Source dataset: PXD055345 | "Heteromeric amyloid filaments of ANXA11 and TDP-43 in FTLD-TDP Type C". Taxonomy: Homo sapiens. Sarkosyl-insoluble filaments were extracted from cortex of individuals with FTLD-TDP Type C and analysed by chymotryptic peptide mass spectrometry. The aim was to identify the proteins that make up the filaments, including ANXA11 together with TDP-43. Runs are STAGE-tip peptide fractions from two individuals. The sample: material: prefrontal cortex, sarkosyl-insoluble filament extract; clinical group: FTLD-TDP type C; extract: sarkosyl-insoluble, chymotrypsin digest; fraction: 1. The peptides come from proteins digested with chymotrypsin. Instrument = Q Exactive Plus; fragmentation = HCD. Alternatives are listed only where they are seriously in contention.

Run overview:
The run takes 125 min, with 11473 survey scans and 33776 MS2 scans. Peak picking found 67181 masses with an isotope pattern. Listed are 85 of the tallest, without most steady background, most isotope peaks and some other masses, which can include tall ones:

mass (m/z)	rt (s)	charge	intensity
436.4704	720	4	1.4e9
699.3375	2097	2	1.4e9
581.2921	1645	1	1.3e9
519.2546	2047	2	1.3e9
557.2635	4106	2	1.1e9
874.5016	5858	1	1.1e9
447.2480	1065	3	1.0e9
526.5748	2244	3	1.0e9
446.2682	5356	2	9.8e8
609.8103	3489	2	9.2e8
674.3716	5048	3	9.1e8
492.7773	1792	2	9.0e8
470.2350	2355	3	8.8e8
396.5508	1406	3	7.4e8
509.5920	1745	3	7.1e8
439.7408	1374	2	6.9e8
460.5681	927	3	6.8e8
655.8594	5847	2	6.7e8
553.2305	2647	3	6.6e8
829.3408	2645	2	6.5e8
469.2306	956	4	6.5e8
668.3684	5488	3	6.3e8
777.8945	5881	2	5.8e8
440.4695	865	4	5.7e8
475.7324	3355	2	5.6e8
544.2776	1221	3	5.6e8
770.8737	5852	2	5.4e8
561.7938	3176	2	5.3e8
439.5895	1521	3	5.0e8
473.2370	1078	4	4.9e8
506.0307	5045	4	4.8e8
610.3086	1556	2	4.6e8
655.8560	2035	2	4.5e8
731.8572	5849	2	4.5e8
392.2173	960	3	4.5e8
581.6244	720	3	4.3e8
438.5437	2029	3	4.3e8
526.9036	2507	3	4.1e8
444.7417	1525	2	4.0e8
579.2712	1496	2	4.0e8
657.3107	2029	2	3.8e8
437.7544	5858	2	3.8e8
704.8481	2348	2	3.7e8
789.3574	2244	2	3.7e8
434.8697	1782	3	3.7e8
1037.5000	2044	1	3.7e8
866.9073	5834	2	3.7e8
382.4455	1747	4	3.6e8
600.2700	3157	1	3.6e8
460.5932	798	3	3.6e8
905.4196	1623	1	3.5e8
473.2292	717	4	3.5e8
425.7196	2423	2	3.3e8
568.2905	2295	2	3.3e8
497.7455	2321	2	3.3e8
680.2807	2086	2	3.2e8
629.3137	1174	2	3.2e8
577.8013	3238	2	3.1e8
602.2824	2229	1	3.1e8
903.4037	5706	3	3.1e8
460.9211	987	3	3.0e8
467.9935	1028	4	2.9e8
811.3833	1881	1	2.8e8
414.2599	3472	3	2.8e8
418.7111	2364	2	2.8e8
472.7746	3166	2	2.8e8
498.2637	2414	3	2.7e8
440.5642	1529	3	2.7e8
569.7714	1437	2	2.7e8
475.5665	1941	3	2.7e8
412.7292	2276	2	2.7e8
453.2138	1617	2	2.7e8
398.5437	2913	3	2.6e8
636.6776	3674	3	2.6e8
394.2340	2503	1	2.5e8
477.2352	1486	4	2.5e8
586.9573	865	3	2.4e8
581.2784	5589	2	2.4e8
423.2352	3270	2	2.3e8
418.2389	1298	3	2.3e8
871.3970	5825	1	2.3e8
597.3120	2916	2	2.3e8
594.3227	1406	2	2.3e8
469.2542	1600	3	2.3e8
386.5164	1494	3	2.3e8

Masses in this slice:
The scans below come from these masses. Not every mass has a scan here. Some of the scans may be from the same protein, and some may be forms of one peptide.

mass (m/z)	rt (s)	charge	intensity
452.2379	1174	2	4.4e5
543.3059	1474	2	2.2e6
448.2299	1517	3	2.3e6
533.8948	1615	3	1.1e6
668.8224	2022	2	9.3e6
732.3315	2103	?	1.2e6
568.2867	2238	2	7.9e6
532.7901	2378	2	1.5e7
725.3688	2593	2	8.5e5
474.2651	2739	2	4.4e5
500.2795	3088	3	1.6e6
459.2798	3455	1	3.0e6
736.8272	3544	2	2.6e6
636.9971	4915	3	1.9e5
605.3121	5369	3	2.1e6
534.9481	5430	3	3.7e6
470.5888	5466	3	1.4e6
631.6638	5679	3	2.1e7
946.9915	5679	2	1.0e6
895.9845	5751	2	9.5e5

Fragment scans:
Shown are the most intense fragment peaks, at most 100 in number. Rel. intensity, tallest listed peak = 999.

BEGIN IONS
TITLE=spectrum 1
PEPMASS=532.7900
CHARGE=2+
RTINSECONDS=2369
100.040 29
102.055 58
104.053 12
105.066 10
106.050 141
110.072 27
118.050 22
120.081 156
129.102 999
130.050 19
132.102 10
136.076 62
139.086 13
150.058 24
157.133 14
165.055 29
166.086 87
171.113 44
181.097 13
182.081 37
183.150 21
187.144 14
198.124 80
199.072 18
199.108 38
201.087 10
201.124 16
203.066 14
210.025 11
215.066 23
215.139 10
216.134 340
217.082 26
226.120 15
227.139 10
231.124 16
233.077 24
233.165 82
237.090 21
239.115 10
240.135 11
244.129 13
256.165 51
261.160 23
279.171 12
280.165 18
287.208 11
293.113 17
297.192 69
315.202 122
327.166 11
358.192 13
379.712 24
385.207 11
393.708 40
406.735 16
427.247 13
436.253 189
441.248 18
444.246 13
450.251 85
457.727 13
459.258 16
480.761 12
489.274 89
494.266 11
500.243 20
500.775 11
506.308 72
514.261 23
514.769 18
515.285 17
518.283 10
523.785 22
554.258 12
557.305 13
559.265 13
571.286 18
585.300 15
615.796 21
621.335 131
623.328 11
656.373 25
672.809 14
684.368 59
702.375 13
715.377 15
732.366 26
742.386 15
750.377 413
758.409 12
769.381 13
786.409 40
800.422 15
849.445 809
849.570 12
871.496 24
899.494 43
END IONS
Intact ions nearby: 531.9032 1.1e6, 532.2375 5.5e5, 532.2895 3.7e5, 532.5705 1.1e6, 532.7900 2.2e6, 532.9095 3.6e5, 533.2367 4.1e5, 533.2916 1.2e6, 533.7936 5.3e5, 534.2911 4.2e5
Annotation:
* 166.086 = y1 +F
* 279.171 = y2 +I
* 506.308 = y4 +RA
* 621.335 = y5 +D
* 750.377 = y6 +E
* 849.445 = y7 +V
* 489.274 = y8^2+ +K
* 216.134 = b2 +SK
* 315.202 = b3 +V
* 444.246 = b4 +E
* 715.377 = b6 +DR
* 358.192 = b6^2+
* 786.409 = b7 +A
* 393.708 = b7^2+
* 899.494 = b8 +I
* 450.251 = b8^2+
* 261.160 = y2-H2O
* 732.366 = y6-H2O
* 480.761 = y8-NH3^2+
* 198.124 = b2-H2O
* 199.108 = b2-NH3
* 297.192 = b3-H2O
* 769.381 = b7-NH3
* 441.248 = b8-H2O^2+
* 287.208 = a3
* 871.496 = a8
* 523.785 = precursor-H2O^2+
* 500.243 = internal-VEDR
* 102.055 = imm E
* 120.081 = imm F
Interpretation: SKVEDRAIF (confidence 99%)
Protein: Unconventional myosin-Id (MYO1D, O94832)

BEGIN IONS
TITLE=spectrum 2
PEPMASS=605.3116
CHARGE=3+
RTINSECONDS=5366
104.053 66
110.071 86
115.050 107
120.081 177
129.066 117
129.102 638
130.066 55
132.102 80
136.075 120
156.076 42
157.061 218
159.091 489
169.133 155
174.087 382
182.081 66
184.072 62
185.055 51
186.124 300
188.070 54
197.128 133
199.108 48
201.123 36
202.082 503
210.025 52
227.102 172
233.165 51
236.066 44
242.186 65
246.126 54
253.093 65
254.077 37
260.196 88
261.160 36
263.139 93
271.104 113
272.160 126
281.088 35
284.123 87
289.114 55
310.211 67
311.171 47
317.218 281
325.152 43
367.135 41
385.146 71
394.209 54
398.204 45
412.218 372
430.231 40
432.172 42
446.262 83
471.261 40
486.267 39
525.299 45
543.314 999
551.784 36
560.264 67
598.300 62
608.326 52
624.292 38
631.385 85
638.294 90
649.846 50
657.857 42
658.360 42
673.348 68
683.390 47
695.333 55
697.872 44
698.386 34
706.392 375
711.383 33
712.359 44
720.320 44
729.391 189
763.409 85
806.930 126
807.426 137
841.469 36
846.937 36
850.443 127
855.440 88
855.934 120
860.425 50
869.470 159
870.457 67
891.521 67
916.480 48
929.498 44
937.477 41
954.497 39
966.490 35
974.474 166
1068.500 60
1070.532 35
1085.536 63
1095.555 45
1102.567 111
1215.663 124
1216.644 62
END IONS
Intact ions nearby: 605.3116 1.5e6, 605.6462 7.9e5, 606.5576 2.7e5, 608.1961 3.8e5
Annotation:
* 132.102 = y1 +L
* 260.196 = y2 +K
* 317.218 = y3 +G
* 446.262 = y4 +E
* 543.314 = y5 +P
* 272.160 = y5^2+
* 729.391 = y6 +W
* 860.425 = y7 +M
* 974.474 = y8 +N
* 1102.567 = y9 +K
* 551.784 = y9^2+
* 1215.663 = y10 +L
* 608.326 = y10^2+
* 657.857 = y11^2+ +V
* 706.392 = y12^2+ +P
* 763.409 = y13^2+ +N
* 806.930 = y14^2+ +S
* 850.443 = y15^2+ +S
* 202.082 = b2 +NS
* 289.114 = b3 +S
* 712.359 = b7
* 954.497 = b9 +KN
* 1085.536 = b10 +M
* 242.186 = y2-H2O
* 525.299 = y5-H2O
* 711.383 = y6-H2O
* 697.872 = y12-NH3^2+
* 184.072 = b2-H2O
* 185.055 = b2-NH3
* 271.104 = b3-H2O
* 385.146 = b4-H2O
* 695.333 = b7-NH3
* 412.218 = b8-NH3^2+
* 937.477 = b9-NH3
* 1068.500 = b10-NH3
* 174.087 = a2
* 169.133 = internal-PV-CO
* 186.124 = internal-GK
* 197.128 = internal-PV
* 199.108 = internal-PE-CO
* 227.102 = internal-PE
* 284.123 = internal-PEG
* 310.211 = internal-PVL
* 311.171 = internal-NPV
* 398.204 = internal-SNPV
* 432.172 = internal-NMW
* 560.264 = internal-KNMW
* 683.390 = internal-PVLKNM
* 104.053 = imm M
* 159.091 = imm W
* 658.360 = y11^2+ isotope
* 807.426 = y14^2+ isotope
Interpretation: NSSNPVLKNMWPEGKL (confidence 99%)
Protein: Unconventional myosin-Id (MYO1D, O94832)

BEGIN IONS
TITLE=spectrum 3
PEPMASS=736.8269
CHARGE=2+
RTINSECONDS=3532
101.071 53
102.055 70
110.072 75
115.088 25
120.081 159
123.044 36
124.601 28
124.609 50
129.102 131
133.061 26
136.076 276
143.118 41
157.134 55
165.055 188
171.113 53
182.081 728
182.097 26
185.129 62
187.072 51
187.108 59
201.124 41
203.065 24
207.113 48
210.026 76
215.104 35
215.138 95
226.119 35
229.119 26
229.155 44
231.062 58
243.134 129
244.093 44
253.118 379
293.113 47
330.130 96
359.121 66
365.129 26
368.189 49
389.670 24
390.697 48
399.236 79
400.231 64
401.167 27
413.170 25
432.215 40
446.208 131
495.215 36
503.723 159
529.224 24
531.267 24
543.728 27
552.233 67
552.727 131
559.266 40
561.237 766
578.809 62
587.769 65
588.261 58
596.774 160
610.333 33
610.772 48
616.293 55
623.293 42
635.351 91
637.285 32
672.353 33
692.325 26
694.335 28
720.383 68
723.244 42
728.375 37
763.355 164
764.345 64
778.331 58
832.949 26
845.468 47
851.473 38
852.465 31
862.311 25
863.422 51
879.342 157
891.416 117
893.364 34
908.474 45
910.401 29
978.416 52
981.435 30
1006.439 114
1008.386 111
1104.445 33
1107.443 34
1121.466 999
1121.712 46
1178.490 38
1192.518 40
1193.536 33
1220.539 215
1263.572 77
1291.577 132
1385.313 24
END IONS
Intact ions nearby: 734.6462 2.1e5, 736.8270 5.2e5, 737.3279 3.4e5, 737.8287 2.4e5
Annotation:
* 182.081 = y1 +Y
* 253.118 = y2 +A
* 243.134 = b2 +IE
* 399.236 = b3 +R
* 559.266 = b4 +C[Carbamidomethyl]
* 616.293 = b5 +G
* 763.355 = b6 +F
* 891.416 = b7 +Q
* 446.208 = b7^2+
* 1006.439 = b8 +D
* 503.723 = b8^2+
* 1121.466 = b9 +D
* 561.237 = b9^2+
* 1220.539 = b10 +V
* 610.772 = b10^2+
* 1291.577 = b11 +A
* 495.215 = b8-NH3^2+
* 1104.445 = b9-NH3
* 552.233 = b9-H2O^2+
* 552.727 = b9-NH3^2+
* 637.285 = b11-H2O^2+
* 215.138 = a2
* 531.267 = a4
* 863.422 = a7
* 1263.572 = a11
* 143.118 = internal-VA-CO
* 171.113 = internal-VA
* 187.108 = internal-DV-CO
* 203.065 = internal-DD-CO
* 215.104 = internal-DV
* 231.062 = internal-DD
* 244.093 = internal-QD
* 330.130 = internal-DDV
* 359.121 = internal-QDD
* 365.129 = internal-C[Carbamidomethyl]GF
* 401.167 = internal-DDVA
* 101.071 = imm Q
* 102.055 = imm E
* 120.081 = imm F
* 136.076 = imm Y
Interpretation: IERC[Carbamidomethyl]GFQDDVAY (confidence 99%)
Protein: Unconventional myosin-Id (MYO1D, O94832)

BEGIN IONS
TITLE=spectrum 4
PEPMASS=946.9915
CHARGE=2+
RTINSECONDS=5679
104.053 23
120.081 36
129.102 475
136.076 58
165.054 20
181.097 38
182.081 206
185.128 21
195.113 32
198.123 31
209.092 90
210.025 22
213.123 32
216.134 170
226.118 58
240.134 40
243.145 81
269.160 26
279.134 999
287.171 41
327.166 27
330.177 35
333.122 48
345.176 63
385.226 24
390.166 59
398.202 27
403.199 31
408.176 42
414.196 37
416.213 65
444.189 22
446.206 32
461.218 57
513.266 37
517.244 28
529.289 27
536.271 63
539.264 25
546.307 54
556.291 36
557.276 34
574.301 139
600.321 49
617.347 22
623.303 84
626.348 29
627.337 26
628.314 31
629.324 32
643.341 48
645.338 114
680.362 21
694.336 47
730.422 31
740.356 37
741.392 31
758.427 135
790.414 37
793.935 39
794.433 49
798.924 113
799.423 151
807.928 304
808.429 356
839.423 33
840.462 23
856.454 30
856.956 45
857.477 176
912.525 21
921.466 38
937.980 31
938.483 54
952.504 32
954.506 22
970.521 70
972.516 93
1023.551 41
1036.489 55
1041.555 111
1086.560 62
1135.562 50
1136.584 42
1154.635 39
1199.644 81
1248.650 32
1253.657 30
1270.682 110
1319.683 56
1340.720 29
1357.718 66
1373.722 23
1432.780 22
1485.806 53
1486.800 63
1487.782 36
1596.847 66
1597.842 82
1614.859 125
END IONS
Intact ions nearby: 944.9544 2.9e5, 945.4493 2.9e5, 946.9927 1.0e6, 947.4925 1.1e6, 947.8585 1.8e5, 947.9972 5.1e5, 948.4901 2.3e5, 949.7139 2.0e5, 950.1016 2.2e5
Annotation:
* 182.081 = y1 +Y
* 279.134 = y2 +P
* 408.176 = y3 +E
* 536.271 = y4 +K
* 623.303 = y5 +S
* 694.336 = y6 +A
* 921.466 = y8 +NL
* 1036.489 = y9 +D
* 1135.562 = y10 +V
* 1248.650 = y11 +L
* 1319.683 = y12 +A
* 243.145 = b2 +KN
* 330.177 = b3 +S
* 461.218 = b4 +M
* 574.301 = b5 +I
* 645.338 = b6 +A
* 758.427 = b7 +L
* 972.516 = b9 +VD
* 1086.560 = b10 +N
* 1199.644 = b11 +L
* 600.321 = b11^2+
* 1270.682 = b12 +A
* 1357.718 = b13 +S
* 1485.806 = b14 +K
* 1614.859 = b15 +E
* 807.928 = b15^2+
* 856.454 = b16^2+ +P
* 390.166 = y3-H2O
* 226.118 = b2-NH3
* 444.189 = b4-NH3
* 556.291 = b5-H2O
* 557.276 = b5-NH3
* 628.314 = b6-NH3
* 741.392 = b7-NH3
* 840.462 = b8-NH3
* 954.506 = b9-H2O
* 1253.657 = b12-NH3
* 1596.847 = b15-H2O
* 798.924 = b15-H2O^2+
* 799.423 = b15-NH3^2+
* 546.307 = a5
* 617.347 = a6
* 730.422 = a7
* 937.980 = precursor-H2O^2+
* 938.483 = precursor-NH3^2+
* 185.128 = internal-IA
* 198.123 = internal-SK-H2O
* 216.134 = internal-SK
* 269.160 = internal-ASK-H2O
* 287.171 = internal-ASK
* 327.166 = internal-SKE-H2O
* 333.122 = internal-NSM
* 345.176 = internal-SKE
* 403.199 = internal-SMIA
* 414.196 = internal-DNLA
* 416.213 = internal-ASKE
* 446.206 = internal-NSMI
* 104.053 = imm M
* 136.076 = imm Y
* 808.429 = b15^2+ isotope
* 856.956 = b16^2+ isotope
* 1486.800 = b14 isotope
* 1597.842 = b15-H2O isotope
Interpretation: KNSMIALVDNLASKEPY (confidence 99%)
Protein: Unconventional myosin-Id (MYO1D, O94832)

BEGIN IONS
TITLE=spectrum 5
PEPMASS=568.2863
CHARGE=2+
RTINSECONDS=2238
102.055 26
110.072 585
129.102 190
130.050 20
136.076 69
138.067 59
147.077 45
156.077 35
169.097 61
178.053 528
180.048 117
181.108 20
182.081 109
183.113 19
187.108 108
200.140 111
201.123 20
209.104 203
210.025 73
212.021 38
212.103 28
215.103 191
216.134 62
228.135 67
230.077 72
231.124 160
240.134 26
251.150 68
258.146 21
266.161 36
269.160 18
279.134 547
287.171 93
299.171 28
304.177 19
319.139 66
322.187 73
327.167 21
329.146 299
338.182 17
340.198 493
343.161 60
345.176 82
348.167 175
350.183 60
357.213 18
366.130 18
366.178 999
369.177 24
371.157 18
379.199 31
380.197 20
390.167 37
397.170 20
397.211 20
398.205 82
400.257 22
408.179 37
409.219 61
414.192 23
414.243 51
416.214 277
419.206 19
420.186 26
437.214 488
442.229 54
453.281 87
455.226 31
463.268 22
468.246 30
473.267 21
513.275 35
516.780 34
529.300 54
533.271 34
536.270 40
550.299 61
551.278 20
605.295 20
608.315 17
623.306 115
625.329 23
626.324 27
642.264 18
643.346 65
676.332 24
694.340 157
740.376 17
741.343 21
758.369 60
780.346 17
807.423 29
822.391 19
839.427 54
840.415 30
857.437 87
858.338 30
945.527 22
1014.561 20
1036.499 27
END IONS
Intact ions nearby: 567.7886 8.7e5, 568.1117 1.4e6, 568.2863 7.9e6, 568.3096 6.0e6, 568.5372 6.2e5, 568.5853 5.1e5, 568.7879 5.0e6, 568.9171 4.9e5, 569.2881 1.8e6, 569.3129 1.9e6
Relative to scan 4, the neutral mass is about 757.41 Da lighter. The peaks in common include that scan's y1, y2, y3, y4, y5, y6 and y9. Shifted by that mass: scan 4's b9 to 215.103 (b2 here), b10 to 329.146 (b3 here), b11 to 442.229 (b4 here), b12 to 513.275 (b5 here), b15 to 857.437 (b8 here).
Annotation:
* 182.081 = y1 +Y
* 279.134 = y2 +P
* 408.179 = y3 +E
* 536.270 = y4 +K
* 623.306 = y5 +S
* 694.340 = y6 +A
* 807.423 = y7 +L
* 1036.499 = y9 +DN
* 215.103 = b2 +VD
* 329.146 = b3 +N
* 442.229 = b4 +L
* 513.275 = b5 +A
* 857.437 = b8 +SKE
* 390.167 = y3-H2O
* 605.295 = y5-H2O
* 676.332 = y6-H2O
* 839.427 = b8-H2O
* 840.415 = b8-NH3
* 187.108 = a2
* 269.160 = internal-ASK-H2O
* 287.171 = internal-ASK
* 299.171 = internal-NLA
* 327.167 = internal-SKE-H2O
* 343.161 = internal-DNL
* 345.176 = internal-SKE
* 400.257 = internal-LASK
* 416.214 = internal-ASKE
* 102.055 = imm E
* 136.076 = imm Y
Interpretation: VDNLASKEPY (confidence 99%)
Protein: Unconventional myosin-Id (MYO1D, O94832)

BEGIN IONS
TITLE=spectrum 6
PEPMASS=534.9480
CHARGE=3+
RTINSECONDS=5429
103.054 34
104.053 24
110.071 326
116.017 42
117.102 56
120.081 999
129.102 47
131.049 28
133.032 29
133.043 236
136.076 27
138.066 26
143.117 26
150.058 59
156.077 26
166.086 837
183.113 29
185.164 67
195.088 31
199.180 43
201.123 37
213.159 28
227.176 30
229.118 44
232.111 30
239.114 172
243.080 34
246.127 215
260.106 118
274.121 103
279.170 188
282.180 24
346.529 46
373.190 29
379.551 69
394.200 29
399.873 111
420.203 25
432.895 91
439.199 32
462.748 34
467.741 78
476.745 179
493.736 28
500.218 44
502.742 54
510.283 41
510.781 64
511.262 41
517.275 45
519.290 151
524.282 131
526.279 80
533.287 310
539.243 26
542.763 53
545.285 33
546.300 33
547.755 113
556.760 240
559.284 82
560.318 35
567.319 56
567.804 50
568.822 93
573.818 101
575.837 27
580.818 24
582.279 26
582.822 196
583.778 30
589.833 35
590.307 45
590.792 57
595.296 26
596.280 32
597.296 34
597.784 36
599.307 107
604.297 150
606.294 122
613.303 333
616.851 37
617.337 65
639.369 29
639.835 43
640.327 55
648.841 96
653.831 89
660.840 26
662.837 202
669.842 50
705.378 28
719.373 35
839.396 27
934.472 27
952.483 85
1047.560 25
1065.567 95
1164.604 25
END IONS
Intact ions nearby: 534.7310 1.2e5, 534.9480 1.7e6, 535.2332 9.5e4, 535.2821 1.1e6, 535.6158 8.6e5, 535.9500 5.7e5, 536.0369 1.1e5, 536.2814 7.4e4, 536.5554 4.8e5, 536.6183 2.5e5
Annotation:
* 166.086 = y1 +F
* 279.170 = y2 +L
* 439.199 = y3 +C[Carbamidomethyl]
* 239.114 = b2 +HT
* 596.280 = b5 +KDN
* 839.396 = b7 +KD
* 420.203 = b7^2+
* 952.483 = b8 +L
* 476.745 = b8^2+
* 1065.567 = b9 +I
* 533.287 = b9^2+
* 582.822 = b10^2+ +V
* 662.837 = b11^2+ +C[Carbamidomethyl]
* 719.373 = b12^2+ +L
* 934.472 = b8-H2O
* 467.741 = b8-H2O^2+
* 1047.560 = b9-H2O
* 524.282 = b9-H2O^2+
* 573.818 = b10-H2O^2+
* 653.831 = b11-H2O^2+
* 185.164 = internal-IV-CO
* 199.180 = internal-LI-CO
* 201.123 = internal-DL-CO
* 213.159 = internal-IV
* 227.176 = internal-LI
* 229.118 = internal-DL
* 232.111 = internal-VC[Carbamidomethyl]-CO
* 246.127 = internal-C[Carbamidomethyl]L-CO
* 260.106 = internal-VC[Carbamidomethyl]
* 274.121 = internal-C[Carbamidomethyl]L
* 373.190 = internal-IVC[Carbamidomethyl]
* 110.071 = imm H
* 120.081 = imm F
* 133.043 = imm C(cam)
Interpretation: HTKDNKDLIVC[Carbamidomethyl]LF (confidence 99%)
Protein: Unconventional myosin-Id (MYO1D, O94832)

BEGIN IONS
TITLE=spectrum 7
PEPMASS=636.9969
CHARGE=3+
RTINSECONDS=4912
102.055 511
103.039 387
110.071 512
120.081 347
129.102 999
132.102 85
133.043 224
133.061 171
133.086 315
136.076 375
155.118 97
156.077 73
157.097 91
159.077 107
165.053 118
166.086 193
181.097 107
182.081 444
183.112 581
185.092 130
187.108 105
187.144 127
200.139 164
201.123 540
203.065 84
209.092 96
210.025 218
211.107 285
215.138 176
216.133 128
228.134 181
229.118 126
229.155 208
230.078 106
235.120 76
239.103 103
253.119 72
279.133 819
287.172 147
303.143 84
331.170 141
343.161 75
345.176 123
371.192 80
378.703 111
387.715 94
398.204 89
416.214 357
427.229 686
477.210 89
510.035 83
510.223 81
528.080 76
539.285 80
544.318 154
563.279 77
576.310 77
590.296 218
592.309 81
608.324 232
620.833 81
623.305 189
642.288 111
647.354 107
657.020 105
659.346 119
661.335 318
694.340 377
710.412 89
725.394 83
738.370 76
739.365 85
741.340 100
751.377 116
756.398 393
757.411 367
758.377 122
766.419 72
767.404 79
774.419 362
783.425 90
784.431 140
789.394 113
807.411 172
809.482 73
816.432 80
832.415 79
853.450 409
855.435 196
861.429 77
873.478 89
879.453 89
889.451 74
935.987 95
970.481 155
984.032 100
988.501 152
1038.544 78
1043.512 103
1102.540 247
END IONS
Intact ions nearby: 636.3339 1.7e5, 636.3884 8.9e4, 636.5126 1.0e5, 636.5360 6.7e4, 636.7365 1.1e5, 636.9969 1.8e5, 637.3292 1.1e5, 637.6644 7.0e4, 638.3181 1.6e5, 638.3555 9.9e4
Relative to scan 4, the neutral mass is about 16.00 Da heavier. The peaks in common include that scan's y1, y2, y5 and y6. Moved by the same mass: scan 4's b4 to 477.210, b5 to 590.296, b6 to 661.335, b7 to 774.419, b9 to 988.501.
Annotation:
* 182.081 = y1 +Y
* 279.133 = y2 +P
* 623.305 = y5 +SKE
* 694.340 = y6 +A
* 807.411 = y7 +L
* 477.210 = b4
* 590.296 = b5 +I
* 661.335 = b6 +A
* 331.170 = b6^2+
* 774.419 = b7 +L
* 387.715 = b7^2+
* 873.478 = b8 +V
* 988.501 = b9 +D
* 1102.540 = b10 +N
* 608.324 = b11^2+ +L
* 756.398 = b7-H2O
* 378.703 = b7-H2O^2+
* 809.482 = b8-CH4SO
* 855.435 = b16-H2O^2+
* 287.172 = internal-ASK
* 343.161 = internal-DNL
* 345.176 = internal-SKE
* 416.214 = internal-ASKE
* 102.055 = imm E
* 136.076 = imm Y
Interpretation: KNSM[Oxidation]IALVDNLASKEPY (confidence 99%)
Protein: Unconventional myosin-Id (MYO1D, O94832)

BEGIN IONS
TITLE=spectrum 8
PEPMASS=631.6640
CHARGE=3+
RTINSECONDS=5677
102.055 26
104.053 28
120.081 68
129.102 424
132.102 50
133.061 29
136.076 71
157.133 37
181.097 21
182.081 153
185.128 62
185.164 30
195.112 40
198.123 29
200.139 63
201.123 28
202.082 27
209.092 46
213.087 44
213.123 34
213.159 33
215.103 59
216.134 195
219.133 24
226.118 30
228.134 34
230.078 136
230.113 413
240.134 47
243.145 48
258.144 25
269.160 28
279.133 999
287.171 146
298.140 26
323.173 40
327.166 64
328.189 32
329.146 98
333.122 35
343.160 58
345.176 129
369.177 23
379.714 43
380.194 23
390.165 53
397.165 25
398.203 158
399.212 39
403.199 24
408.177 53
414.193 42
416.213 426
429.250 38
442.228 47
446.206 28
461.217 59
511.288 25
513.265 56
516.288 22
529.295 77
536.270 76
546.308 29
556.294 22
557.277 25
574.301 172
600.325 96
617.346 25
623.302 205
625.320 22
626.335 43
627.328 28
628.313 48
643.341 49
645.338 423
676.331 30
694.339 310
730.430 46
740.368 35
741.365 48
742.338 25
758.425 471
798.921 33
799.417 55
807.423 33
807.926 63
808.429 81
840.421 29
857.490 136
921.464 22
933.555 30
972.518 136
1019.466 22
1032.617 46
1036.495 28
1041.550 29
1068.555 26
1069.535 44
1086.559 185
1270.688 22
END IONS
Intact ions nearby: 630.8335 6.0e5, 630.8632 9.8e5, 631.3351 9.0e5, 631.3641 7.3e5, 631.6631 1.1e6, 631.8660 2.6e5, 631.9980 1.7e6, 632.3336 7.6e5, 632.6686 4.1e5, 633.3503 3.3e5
Same neutral mass as scan 4, at another charge and at about the same time. The peaks in common include scan 4's y1, y2, y3, y4, y5, y6, y8 and y9.
Annotation:
* 182.081 = y1 +Y
* 279.133 = y2 +P
* 408.177 = y3 +E
* 536.270 = y4 +K
* 623.302 = y5 +S
* 694.339 = y6 +A
* 807.423 = y7 +L
* 921.464 = y8 +N
* 1036.495 = y9 +D
* 243.145 = b2 +KN
* 461.217 = b4 +SM
* 574.301 = b5 +I
* 645.338 = b6 +A
* 323.173 = b6^2+
* 758.425 = b7 +L
* 379.714 = b7^2+
* 857.490 = b8 +V
* 429.250 = b8^2+
* 972.518 = b9 +D
* 1086.559 = b10 +N
* 600.325 = b11^2+ +L
* 1270.688 = b12 +A
* 807.926 = b15^2+ +SKE
* 390.165 = y3-H2O
* 676.331 = y6-H2O
* 1019.466 = y9-NH3
* 226.118 = b2-NH3
* 556.294 = b5-H2O
* 557.277 = b5-NH3
* 627.328 = b6-H2O
* 628.313 = b6-NH3
* 1068.555 = b10-H2O
* 1069.535 = b10-NH3
* 798.921 = b15-H2O^2+
* 799.417 = b15-NH3^2+
* 546.308 = a5
* 617.346 = a6
* 730.430 = a7
* 157.133 = internal-IA-CO
* 185.128 = internal-IA
* 185.164 = internal-LV-CO
* 198.123 = internal-SK-H2O
* 200.139 = internal-NL-CO
* 202.082 = internal-NS
* 213.159 = internal-LV
* 215.103 = internal-VD
* 216.134 = internal-SK
* 228.134 = internal-NL
* 230.078 = internal-DN
* 240.134 = internal-KE-H2O
* 258.144 = internal-KE
* 269.160 = internal-ASK-H2O
* 287.171 = internal-ASK
* 327.166 = internal-SKE-H2O
* 328.189 = internal-LVD
* 329.146 = internal-VDN
* 333.122 = internal-NSM
* 343.160 = internal-DNL
* 345.176 = internal-SKE
* 403.199 = internal-SMIA
* 416.213 = internal-ASKE
* 442.228 = internal-LVDN
* 446.206 = internal-NSMI
* 102.055 = imm E
* 104.053 = imm M
* 136.076 = imm Y
* 808.429 = b15^2+ isotope
Interpretation: KNSMIALVDNLASKEPY (confidence 99%)
Protein: Unconventional myosin-Id (MYO1D, O94832)

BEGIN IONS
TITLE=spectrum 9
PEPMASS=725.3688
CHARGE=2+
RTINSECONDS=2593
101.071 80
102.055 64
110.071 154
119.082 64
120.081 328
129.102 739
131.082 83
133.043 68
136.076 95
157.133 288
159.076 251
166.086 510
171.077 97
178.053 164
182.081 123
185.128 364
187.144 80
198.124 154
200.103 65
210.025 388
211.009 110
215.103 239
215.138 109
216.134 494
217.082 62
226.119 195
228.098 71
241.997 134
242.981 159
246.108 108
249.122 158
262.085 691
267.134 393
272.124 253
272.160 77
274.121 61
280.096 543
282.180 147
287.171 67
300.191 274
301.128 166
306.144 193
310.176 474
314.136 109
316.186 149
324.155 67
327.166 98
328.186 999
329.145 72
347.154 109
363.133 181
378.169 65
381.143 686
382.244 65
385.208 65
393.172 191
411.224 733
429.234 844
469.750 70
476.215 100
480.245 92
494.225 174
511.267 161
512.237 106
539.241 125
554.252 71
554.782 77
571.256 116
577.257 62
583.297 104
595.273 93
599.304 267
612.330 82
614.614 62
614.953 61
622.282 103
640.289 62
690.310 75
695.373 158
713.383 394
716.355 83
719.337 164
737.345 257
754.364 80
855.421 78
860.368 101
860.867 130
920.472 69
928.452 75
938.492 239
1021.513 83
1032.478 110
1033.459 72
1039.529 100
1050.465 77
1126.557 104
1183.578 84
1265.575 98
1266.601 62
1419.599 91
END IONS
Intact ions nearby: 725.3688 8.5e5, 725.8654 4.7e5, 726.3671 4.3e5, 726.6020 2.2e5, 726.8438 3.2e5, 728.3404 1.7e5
Annotation:
* 166.086 = y1 +F
* 267.134 = y2 +T
* 324.155 = y3 +G
* 512.237 = y5 +TS
* 640.289 = y6 +Q
* 737.345 = y7 +P
* 1050.465 = y10 +PDT
* 185.128 = b2 +LA
* 272.160 = b3 +S
* 612.330 = b6 +KPD
* 713.383 = b7 +T
* 938.492 = b9 +PQ
* 469.750 = b9^2+
* 1039.529 = b10 +T
* 1126.557 = b11 +S
* 1183.578 = b12 +G
* 249.122 = y2-H2O
* 306.144 = y3-H2O
* 393.172 = y4-H2O
* 494.225 = y5-H2O
* 622.282 = y6-H2O
* 719.337 = y7-H2O
* 1032.478 = y10-H2O
* 1033.459 = y10-NH3
* 382.244 = b4-H2O
* 695.373 = b7-H2O
* 920.472 = b9-H2O
* 511.267 = b10-H2O^2+
* 554.782 = b11-H2O^2+
* 583.297 = b12-H2O^2+
* 157.133 = a2
* 716.355 = precursor-H2O^2+
* 228.098 = internal-TSG-H2O
* 246.108 = internal-TSG
* 287.171 = internal-ASK
* 314.136 = internal-PDT
* 327.166 = internal-TPQ
* 347.154 = internal-TSGT
* 539.241 = internal-PDTPQ
* 101.071 = imm Q
* 120.081 = imm F
Interpretation: LASKPDTPQTSGTF (confidence 90%)
Protein: Unconventional myosin-Id (MYO1D, O94832)

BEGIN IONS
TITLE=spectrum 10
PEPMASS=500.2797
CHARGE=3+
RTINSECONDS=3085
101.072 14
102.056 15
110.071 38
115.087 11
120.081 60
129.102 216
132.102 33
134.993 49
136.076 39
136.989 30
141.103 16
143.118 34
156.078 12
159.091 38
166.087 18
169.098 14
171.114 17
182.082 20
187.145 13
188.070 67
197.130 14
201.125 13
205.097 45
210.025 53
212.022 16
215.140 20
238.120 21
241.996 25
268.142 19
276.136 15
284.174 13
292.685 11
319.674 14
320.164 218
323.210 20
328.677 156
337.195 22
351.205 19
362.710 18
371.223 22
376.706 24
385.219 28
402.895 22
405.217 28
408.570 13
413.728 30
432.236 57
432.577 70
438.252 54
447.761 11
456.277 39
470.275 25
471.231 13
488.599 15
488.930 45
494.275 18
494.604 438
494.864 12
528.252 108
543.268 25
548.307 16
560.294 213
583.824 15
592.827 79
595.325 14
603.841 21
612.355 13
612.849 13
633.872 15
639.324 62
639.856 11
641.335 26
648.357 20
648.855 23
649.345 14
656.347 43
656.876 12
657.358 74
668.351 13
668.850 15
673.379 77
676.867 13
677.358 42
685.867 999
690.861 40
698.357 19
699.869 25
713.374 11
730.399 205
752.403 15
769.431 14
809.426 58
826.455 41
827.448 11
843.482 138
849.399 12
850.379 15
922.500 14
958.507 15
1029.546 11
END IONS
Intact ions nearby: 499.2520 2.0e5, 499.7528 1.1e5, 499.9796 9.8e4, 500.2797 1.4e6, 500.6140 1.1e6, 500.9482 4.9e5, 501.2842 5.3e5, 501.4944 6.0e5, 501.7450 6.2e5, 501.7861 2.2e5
Annotation:
* 205.097 = y1 +W
* 276.136 = y2 +A
* 432.236 = y3 +R
* 560.294 = y4 +Q
* 673.379 = y5 +L
* 337.195 = y5^2+
* 730.399 = y6 +G
* 843.482 = y7 +L
* 958.507 = y8 +D
* 1029.546 = y9 +A
* 657.358 = y11^2+ +QR
* 685.867 = y12^2+ +G
* 656.347 = b6
* 328.677 = b6^2+
* 769.431 = b7 +L
* 385.219 = b7^2+
* 826.455 = b8 +G
* 413.728 = b8^2+
* 612.355 = b11^2+ +LQR
* 543.268 = y4-NH3
* 713.374 = y6-NH3
* 648.357 = y11-H2O^2+
* 676.867 = y12-H2O^2+
* 677.358 = y12-NH3^2+
* 169.098 = b2-NH3
* 639.324 = b6-NH3
* 319.674 = b6-H2O^2+
* 320.164 = b6-NH3^2+
* 752.403 = b7-NH3
* 376.706 = b7-NH3^2+
* 809.426 = b8-NH3
* 405.217 = b8-NH3^2+
* 603.841 = b11-NH3^2+
* 494.275 = precursor-H2O^3+
* 494.604 = precursor-NH3^3+
* 143.118 = internal-LG-CO
* 171.114 = internal-LG
* 471.231 = internal-QRAD
* 101.072 = imm Q
* 159.091 = imm W
* 648.855 = y11-H2O^2+ isotope
Interpretation: KGQRADLGLQRAW (confidence 99%)
Protein: Unconventional myosin-Id (MYO1D, O94832)

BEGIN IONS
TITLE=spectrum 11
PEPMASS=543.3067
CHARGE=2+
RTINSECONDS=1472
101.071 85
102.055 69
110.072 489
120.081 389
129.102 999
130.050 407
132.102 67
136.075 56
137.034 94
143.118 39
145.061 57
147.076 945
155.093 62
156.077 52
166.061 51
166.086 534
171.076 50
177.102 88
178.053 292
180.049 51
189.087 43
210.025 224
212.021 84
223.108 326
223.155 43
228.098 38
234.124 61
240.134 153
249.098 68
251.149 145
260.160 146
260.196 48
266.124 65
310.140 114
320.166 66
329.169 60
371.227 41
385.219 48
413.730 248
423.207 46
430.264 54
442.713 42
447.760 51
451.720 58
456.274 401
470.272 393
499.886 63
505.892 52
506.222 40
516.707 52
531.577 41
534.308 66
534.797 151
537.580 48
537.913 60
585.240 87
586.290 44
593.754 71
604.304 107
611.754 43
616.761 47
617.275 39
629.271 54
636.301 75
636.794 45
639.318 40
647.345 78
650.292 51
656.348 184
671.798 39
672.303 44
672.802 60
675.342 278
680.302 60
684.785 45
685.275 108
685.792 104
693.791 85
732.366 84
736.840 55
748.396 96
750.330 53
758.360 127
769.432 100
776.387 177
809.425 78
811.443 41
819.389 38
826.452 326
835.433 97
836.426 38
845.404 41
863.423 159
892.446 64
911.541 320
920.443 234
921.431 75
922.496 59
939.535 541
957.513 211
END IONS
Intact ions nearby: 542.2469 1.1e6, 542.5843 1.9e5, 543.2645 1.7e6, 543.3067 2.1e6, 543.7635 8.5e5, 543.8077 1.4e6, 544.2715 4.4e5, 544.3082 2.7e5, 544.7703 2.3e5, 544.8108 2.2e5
Relative to scan 10, this peptide measures about 413.22 Da lighter. The peaks in common include that scan's b6, b7, b7^2+, b8 and b8^2+. Moved by the same mass: that scan's y4 to 147.076 (y1 here), y5 to 260.160 (y2 here), y7 to 430.264 (y4 here).
Annotation:
* 147.076 = y1 +Q
* 260.160 = y2 +L
* 430.264 = y4 +LG
* 957.513 = y9
* 656.348 = b6
* 769.432 = b7 +L
* 385.219 = b7^2+
* 826.452 = b8 +G
* 413.730 = b8^2+
* 939.535 = b9 +L
* 470.272 = b9^2+
* 130.050 = y1-NH3
* 639.318 = b6-NH3
* 320.166 = b6-NH3^2+
* 809.425 = b8-NH3
* 911.541 = a9
* 534.797 = precursor-NH3^2+
* 101.071 = imm Q
Interpretation: KGQRADLGLQ (confidence 99%)
Protein: Unconventional myosin-Id (MYO1D, O94832)

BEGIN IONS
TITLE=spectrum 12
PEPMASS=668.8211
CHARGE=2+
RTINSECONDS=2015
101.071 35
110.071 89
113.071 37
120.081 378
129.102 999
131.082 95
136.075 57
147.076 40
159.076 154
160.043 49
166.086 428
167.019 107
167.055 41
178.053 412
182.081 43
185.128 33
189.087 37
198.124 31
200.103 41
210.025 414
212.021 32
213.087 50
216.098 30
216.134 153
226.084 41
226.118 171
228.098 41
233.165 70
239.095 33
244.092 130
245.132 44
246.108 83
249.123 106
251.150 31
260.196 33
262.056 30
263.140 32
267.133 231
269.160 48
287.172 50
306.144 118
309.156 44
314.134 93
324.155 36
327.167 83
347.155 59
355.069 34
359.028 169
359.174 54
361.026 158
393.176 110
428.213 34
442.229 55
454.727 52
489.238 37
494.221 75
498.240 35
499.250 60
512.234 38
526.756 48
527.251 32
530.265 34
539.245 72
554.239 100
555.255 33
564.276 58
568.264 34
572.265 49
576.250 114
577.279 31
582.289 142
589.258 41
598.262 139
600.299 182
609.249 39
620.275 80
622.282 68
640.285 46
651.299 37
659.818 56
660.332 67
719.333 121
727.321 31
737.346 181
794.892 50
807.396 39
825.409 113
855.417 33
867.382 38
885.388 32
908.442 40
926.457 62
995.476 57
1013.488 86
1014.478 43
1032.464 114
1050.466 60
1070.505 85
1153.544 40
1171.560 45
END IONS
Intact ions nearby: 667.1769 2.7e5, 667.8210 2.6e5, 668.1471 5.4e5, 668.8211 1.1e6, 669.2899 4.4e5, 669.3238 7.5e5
Against scan 9, the neutral mass is about 113.10 Da lighter. Shared peaks include that scan's y1, y2, y3, y5, y7 and y10. Moved by the same mass: scan 9's b7 to 600.299 (b6 here), b9 to 825.409 (b8 here), b12 to 1070.505 (b11 here).
Annotation:
* 166.086 = y1 +F
* 267.133 = y2 +T
* 324.155 = y3 +G
* 512.234 = y5 +TS
* 737.346 = y7 +PQ
* 1050.466 = y10 +PDT
* 159.076 = b2 +AS
* 287.172 = b3 +K
* 499.250 = b5 +PD
* 600.299 = b6 +T
* 825.409 = b8 +PQ
* 926.457 = b9 +T
* 1013.488 = b10 +S
* 1070.505 = b11 +G
* 1171.560 = b12 +T
* 249.123 = y2-H2O
* 306.144 = y3-H2O
* 393.176 = y4-H2O
* 494.221 = y5-H2O
* 622.282 = y6-H2O
* 719.333 = y7-H2O
* 1032.464 = y10-H2O
* 269.160 = b3-H2O
* 582.289 = b6-H2O
* 807.396 = b8-H2O
* 908.442 = b9-H2O
* 454.727 = b9-H2O^2+
* 995.476 = b10-H2O
* 498.240 = b10-H2O^2+
* 526.756 = b11-H2O^2+
* 527.251 = b11-NH3^2+
* 1153.544 = b12-H2O
* 577.279 = b12-H2O^2+
* 131.082 = a2
* 659.818 = precursor-H2O^2+
* 189.087 = internal-TS
* 198.124 = internal-PQ-CO
* 213.087 = internal-PD
* 216.134 = internal-SK
* 226.118 = internal-PQ
* 228.098 = internal-TSG-H2O
* 246.108 = internal-TSG
* 309.156 = internal-TPQ-H2O
* 314.134 = internal-PDT
* 327.167 = internal-TPQ
* 347.155 = internal-TSGT
* 428.213 = internal-SKPD
* 442.229 = internal-KPDT
* 539.245 = internal-PDTPQ
* 572.265 = internal-PQTSGT
* 101.071 = imm Q
* 120.081 = imm F
Interpretation: ASKPDTPQTSGTF (confidence 99%)
Protein: Unconventional myosin-Id (MYO1D, O94832)

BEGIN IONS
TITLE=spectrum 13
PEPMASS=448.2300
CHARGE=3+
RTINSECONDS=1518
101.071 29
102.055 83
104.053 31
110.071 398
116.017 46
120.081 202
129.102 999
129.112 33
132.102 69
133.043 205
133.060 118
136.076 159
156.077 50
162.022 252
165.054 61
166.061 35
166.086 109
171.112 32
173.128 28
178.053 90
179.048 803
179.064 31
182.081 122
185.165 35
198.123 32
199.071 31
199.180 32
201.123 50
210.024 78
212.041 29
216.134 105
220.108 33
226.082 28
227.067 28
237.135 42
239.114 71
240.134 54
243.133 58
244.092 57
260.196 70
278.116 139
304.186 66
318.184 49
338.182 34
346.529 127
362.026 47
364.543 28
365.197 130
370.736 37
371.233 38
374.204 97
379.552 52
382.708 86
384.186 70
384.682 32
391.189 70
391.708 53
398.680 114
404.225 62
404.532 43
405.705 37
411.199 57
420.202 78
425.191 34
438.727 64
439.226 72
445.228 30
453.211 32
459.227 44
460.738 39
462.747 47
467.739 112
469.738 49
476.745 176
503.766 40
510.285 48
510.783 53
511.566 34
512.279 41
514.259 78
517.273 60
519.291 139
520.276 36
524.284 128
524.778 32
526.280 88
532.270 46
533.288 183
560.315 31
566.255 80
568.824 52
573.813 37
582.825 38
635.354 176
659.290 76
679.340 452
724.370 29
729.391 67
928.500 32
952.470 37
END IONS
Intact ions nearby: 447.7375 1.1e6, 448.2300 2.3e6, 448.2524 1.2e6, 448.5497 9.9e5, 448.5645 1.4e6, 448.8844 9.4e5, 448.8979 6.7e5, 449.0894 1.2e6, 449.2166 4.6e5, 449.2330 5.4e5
Against scan 6, this peptide measures about 260.15 Da lighter. Recurring here: scan 6's b2, b7^2+, b8, b8^2+, b9^2+ and b10^2+. Shifted by that mass: scan 6's y3 to 179.048 (y1 here).
Annotation:
* 179.048 = y1 +C[Carbamidomethyl]
* 278.116 = y2 +V
* 374.204 = y6^2+
* 239.114 = b2 +HT
* 724.370 = b6
* 420.202 = b7^2+ +D
* 952.470 = b8 +L
* 476.745 = b8^2+
* 533.288 = b9^2+ +I
* 582.825 = b10^2+ +V
* 729.391 = y6-H2O
* 365.197 = y6-H2O^2+
* 411.199 = b7-H2O^2+
* 467.739 = b8-H2O^2+
* 524.284 = b9-H2O^2+
* 524.778 = b9-NH3^2+
* 573.813 = b10-H2O^2+
* 110.071 = imm H
* 133.043 = imm C(cam)
Interpretation: HTKDNKDLIVC[Carbamidomethyl] (confidence 99%)
Protein: Unconventional myosin-Id (MYO1D, O94832)

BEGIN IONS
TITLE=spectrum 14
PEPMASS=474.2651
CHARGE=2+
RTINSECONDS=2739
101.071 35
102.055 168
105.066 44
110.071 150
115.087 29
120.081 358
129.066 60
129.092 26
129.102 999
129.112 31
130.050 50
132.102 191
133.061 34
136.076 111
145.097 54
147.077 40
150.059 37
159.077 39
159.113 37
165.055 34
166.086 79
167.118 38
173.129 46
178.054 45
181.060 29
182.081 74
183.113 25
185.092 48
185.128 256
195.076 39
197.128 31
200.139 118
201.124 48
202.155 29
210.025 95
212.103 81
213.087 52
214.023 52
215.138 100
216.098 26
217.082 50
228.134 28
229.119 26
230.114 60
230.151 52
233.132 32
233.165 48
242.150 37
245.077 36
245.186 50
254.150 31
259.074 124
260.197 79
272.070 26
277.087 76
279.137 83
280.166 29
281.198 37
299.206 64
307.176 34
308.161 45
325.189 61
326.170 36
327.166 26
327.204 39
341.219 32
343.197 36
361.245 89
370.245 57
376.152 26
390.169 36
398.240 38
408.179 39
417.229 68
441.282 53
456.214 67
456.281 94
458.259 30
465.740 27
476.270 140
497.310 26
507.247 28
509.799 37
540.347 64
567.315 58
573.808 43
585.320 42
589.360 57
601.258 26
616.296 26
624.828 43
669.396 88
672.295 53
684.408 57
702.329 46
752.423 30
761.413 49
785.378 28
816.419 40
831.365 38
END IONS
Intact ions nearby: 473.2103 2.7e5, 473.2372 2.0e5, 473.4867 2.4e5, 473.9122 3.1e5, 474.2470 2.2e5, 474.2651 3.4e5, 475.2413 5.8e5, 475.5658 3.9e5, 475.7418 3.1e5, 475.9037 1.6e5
Annotation:
* 132.102 = y1 +L
* 279.137 = y2 +M[Oxidation]
* 408.179 = y3 +E
* 507.247 = y4 +V
* 200.139 = b2 +AK
* 299.206 = b3 +V
* 370.245 = b4 +A
* 441.282 = b5 +A
* 540.347 = b6 +V
* 669.396 = b7 +E
* 816.419 = b8 +M[Oxidation]
* 215.138 = y2-CH4SO
* 390.169 = y3-H2O
* 585.320 = y6-CH4SO
* 183.113 = b2-NH3
* 281.198 = b3-H2O
* 102.055 = imm E
Interpretation: AKVAAVEM[Oxidation]L (confidence 90%)
Protein: Unconventional myosin-Id (MYO1D, O94832)

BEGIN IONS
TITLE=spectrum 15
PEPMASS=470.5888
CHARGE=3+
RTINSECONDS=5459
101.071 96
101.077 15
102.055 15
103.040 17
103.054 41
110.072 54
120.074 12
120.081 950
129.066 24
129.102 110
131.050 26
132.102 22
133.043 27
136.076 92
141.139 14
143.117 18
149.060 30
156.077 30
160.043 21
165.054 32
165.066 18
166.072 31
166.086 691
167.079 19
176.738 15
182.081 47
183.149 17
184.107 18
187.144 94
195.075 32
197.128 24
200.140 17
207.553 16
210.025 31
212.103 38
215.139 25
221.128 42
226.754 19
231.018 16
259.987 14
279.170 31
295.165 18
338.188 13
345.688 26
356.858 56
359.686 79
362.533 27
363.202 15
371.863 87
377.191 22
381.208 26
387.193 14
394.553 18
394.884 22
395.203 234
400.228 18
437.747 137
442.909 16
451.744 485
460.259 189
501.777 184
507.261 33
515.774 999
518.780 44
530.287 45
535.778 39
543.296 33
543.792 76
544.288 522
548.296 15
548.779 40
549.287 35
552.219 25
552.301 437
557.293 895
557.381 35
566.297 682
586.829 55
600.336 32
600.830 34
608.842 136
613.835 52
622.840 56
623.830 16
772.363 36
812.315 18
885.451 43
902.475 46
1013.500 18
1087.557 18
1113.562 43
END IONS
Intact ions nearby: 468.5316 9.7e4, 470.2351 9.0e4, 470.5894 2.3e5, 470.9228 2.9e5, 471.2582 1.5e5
Annotation:
* 166.086 = y1 +F
* 279.170 = y2 +I
* 295.165 = b4^2+
* 359.686 = b5^2+ +E
* 395.203 = b6^2+ +A
* 902.475 = b7 +L
* 451.744 = b7^2+
* 515.774 = b8^2+ +Q
* 566.297 = b9^2+ +T
* 622.840 = b10^2+ +I
* 885.451 = b7-NH3
* 507.261 = b8-NH3^2+
* 557.293 = b9-H2O^2+
* 613.835 = b10-H2O^2+
* 187.144 = internal-TI-CO
* 197.128 = internal-TI-H2O
* 215.139 = internal-TI
* 101.071 = imm Q
* 102.055 = imm E
* 120.081 = imm F
Interpretation: RRFEEALQTIF (confidence 99%)
Protein: Unconventional myosin-Id (MYO1D, O94832)

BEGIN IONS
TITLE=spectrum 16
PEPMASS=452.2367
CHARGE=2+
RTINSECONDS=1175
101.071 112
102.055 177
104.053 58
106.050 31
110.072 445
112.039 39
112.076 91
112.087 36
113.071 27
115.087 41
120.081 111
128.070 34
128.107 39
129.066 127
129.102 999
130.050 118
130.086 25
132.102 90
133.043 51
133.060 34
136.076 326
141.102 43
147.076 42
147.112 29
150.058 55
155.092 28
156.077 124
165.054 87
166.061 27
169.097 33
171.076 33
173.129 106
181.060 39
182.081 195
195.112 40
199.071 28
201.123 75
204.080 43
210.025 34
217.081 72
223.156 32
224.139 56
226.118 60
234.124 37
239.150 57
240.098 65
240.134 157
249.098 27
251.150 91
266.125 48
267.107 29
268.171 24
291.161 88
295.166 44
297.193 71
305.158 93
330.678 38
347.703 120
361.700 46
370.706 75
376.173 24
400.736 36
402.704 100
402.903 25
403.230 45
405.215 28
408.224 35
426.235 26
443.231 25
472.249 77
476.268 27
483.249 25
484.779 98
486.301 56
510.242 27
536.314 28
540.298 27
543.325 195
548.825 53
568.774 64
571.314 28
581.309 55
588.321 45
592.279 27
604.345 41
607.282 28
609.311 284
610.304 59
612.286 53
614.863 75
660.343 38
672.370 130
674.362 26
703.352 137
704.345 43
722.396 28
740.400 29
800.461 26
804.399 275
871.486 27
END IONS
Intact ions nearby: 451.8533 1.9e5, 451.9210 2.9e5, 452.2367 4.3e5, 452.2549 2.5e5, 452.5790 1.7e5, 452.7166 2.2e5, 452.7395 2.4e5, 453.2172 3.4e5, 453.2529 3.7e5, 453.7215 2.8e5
Annotation:
* 182.081 = y1 +Y
* 295.166 = y2 +L
* 588.321 = y4 +RH
* 703.352 = y5 +D
* 804.399 = y6 +T
* 402.704 = y6^2+
* 201.123 = b2 +VT
* 472.249 = b4 +DR
* 609.311 = b5 +H
* 305.158 = b5^2+
* 722.396 = b6 +L
* 361.700 = b6^2+
* 592.279 = b5-NH3
* 173.129 = a2
* 443.231 = precursor-H2O^2+
* 510.242 = internal-TDRH
* 110.072 = imm H
* 112.087 = imm R-NH3
* 136.076 = imm Y
Interpretation: VTDRHLY (confidence 99%)
Protein: Unconventional myosin-Id (MYO1D, O94832)

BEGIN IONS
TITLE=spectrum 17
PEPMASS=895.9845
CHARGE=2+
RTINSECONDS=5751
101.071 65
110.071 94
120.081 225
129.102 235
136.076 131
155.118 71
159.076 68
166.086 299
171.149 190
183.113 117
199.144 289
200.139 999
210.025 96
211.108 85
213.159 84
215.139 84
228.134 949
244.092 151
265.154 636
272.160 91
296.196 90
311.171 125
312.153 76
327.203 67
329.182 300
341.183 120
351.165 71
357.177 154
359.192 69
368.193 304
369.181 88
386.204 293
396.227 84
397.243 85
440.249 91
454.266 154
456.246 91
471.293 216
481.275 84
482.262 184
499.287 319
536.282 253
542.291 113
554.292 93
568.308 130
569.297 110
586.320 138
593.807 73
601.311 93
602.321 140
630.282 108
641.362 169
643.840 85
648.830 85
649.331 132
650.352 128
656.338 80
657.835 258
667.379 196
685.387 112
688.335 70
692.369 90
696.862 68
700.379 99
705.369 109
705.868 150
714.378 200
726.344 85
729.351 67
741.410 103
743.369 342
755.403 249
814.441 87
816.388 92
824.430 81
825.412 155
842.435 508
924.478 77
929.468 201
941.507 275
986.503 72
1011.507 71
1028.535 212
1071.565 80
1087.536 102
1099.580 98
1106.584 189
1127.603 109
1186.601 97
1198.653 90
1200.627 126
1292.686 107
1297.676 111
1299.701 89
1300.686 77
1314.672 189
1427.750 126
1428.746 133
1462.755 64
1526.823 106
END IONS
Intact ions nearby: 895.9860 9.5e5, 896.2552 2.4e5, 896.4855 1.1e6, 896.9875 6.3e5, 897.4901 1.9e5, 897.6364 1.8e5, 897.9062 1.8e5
Annotation:
* 166.086 = y1 +F
* 265.154 = y2 +V
* 1106.584 = y10
* 1292.686 = y12 +SV
* 228.134 = b2 +NL
* 329.182 = b3 +T
* 386.204 = b4 +G
* 499.287 = b5 +L
* 586.320 = b6 +S
* 685.387 = b7 +V
* 1186.601 = b12
* 593.807 = b12^2+
* 1314.672 = b13 +Q
* 657.835 = b13^2+
* 1427.750 = b14 +L
* 714.378 = b14^2+
* 1526.823 = b15 +V
* 211.108 = b2-NH3
* 311.171 = b3-H2O
* 312.153 = b3-NH3
* 368.193 = b4-H2O
* 369.181 = b4-NH3
* 481.275 = b5-H2O
* 482.262 = b5-NH3
* 568.308 = b6-H2O
* 569.297 = b6-NH3
* 667.379 = b7-H2O
* 648.830 = b13-H2O^2+
* 705.369 = b14-H2O^2+
* 705.868 = b14-NH3^2+
* 200.139 = a2
* 471.293 = a5
* 159.076 = internal-TG
* 171.149 = internal-VV-CO
* 199.144 = internal-VV
* 213.159 = internal-LV
* 215.139 = internal-LT
* 244.092 = internal-DQ
* 272.160 = internal-LTG
* 357.177 = internal-DQL
* 359.192 = internal-TGLS
* 456.246 = internal-DQLV
* 101.071 = imm Q
* 120.081 = imm F
* 649.331 = b13-H2O^2+ isotope
* 1428.746 = b14 isotope
Interpretation: NLTGLSVSNGKDQLVVF (confidence 99%)
Protein: Unconventional myosin-Id (MYO1D, O94832)

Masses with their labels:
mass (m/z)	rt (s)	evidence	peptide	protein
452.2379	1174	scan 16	VTDRHLY	MYO1D
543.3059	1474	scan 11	KGQRADLGLQ	MYO1D
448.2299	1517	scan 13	HTKDNKDLIVC[Carbamidomethyl]	MYO1D
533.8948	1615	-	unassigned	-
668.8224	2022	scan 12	ASKPDTPQTSGTF	MYO1D
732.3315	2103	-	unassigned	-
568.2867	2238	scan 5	VDNLASKEPY	MYO1D
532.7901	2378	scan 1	SKVEDRAIF	MYO1D
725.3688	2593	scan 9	LASKPDTPQTSGTF	MYO1D
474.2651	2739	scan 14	AKVAAVEM[Oxidation]L	MYO1D
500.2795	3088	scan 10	KGQRADLGLQRAW	MYO1D
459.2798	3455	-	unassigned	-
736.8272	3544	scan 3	IERC[Carbamidomethyl]GFQDDVAY	MYO1D
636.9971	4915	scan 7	KNSM[Oxidation]IALVDNLASKEPY	MYO1D
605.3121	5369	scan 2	NSSNPVLKNMWPEGKL	MYO1D
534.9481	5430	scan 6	HTKDNKDLIVC[Carbamidomethyl]LF	MYO1D
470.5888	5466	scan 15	RRFEEALQTIF	MYO1D
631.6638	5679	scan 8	KNSMIALVDNLASKEPY	MYO1D
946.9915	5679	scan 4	KNSMIALVDNLASKEPY	MYO1D
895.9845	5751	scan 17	NLTGLSVSNGKDQLVVF	MYO1D

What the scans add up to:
- Scans 1, 2, 3, 4, 5, 6, 7, 8, 9, 10, 11, 12, 13, 14, 15, 16 and 17: 15 peptides of Unconventional myosin-Id (MYO1D, O94832). These scans cover residues 537-552, 569-585, 663-674, 770-780, 802-823, 828-841, 870-885 and 903-932 of its 1006 residues.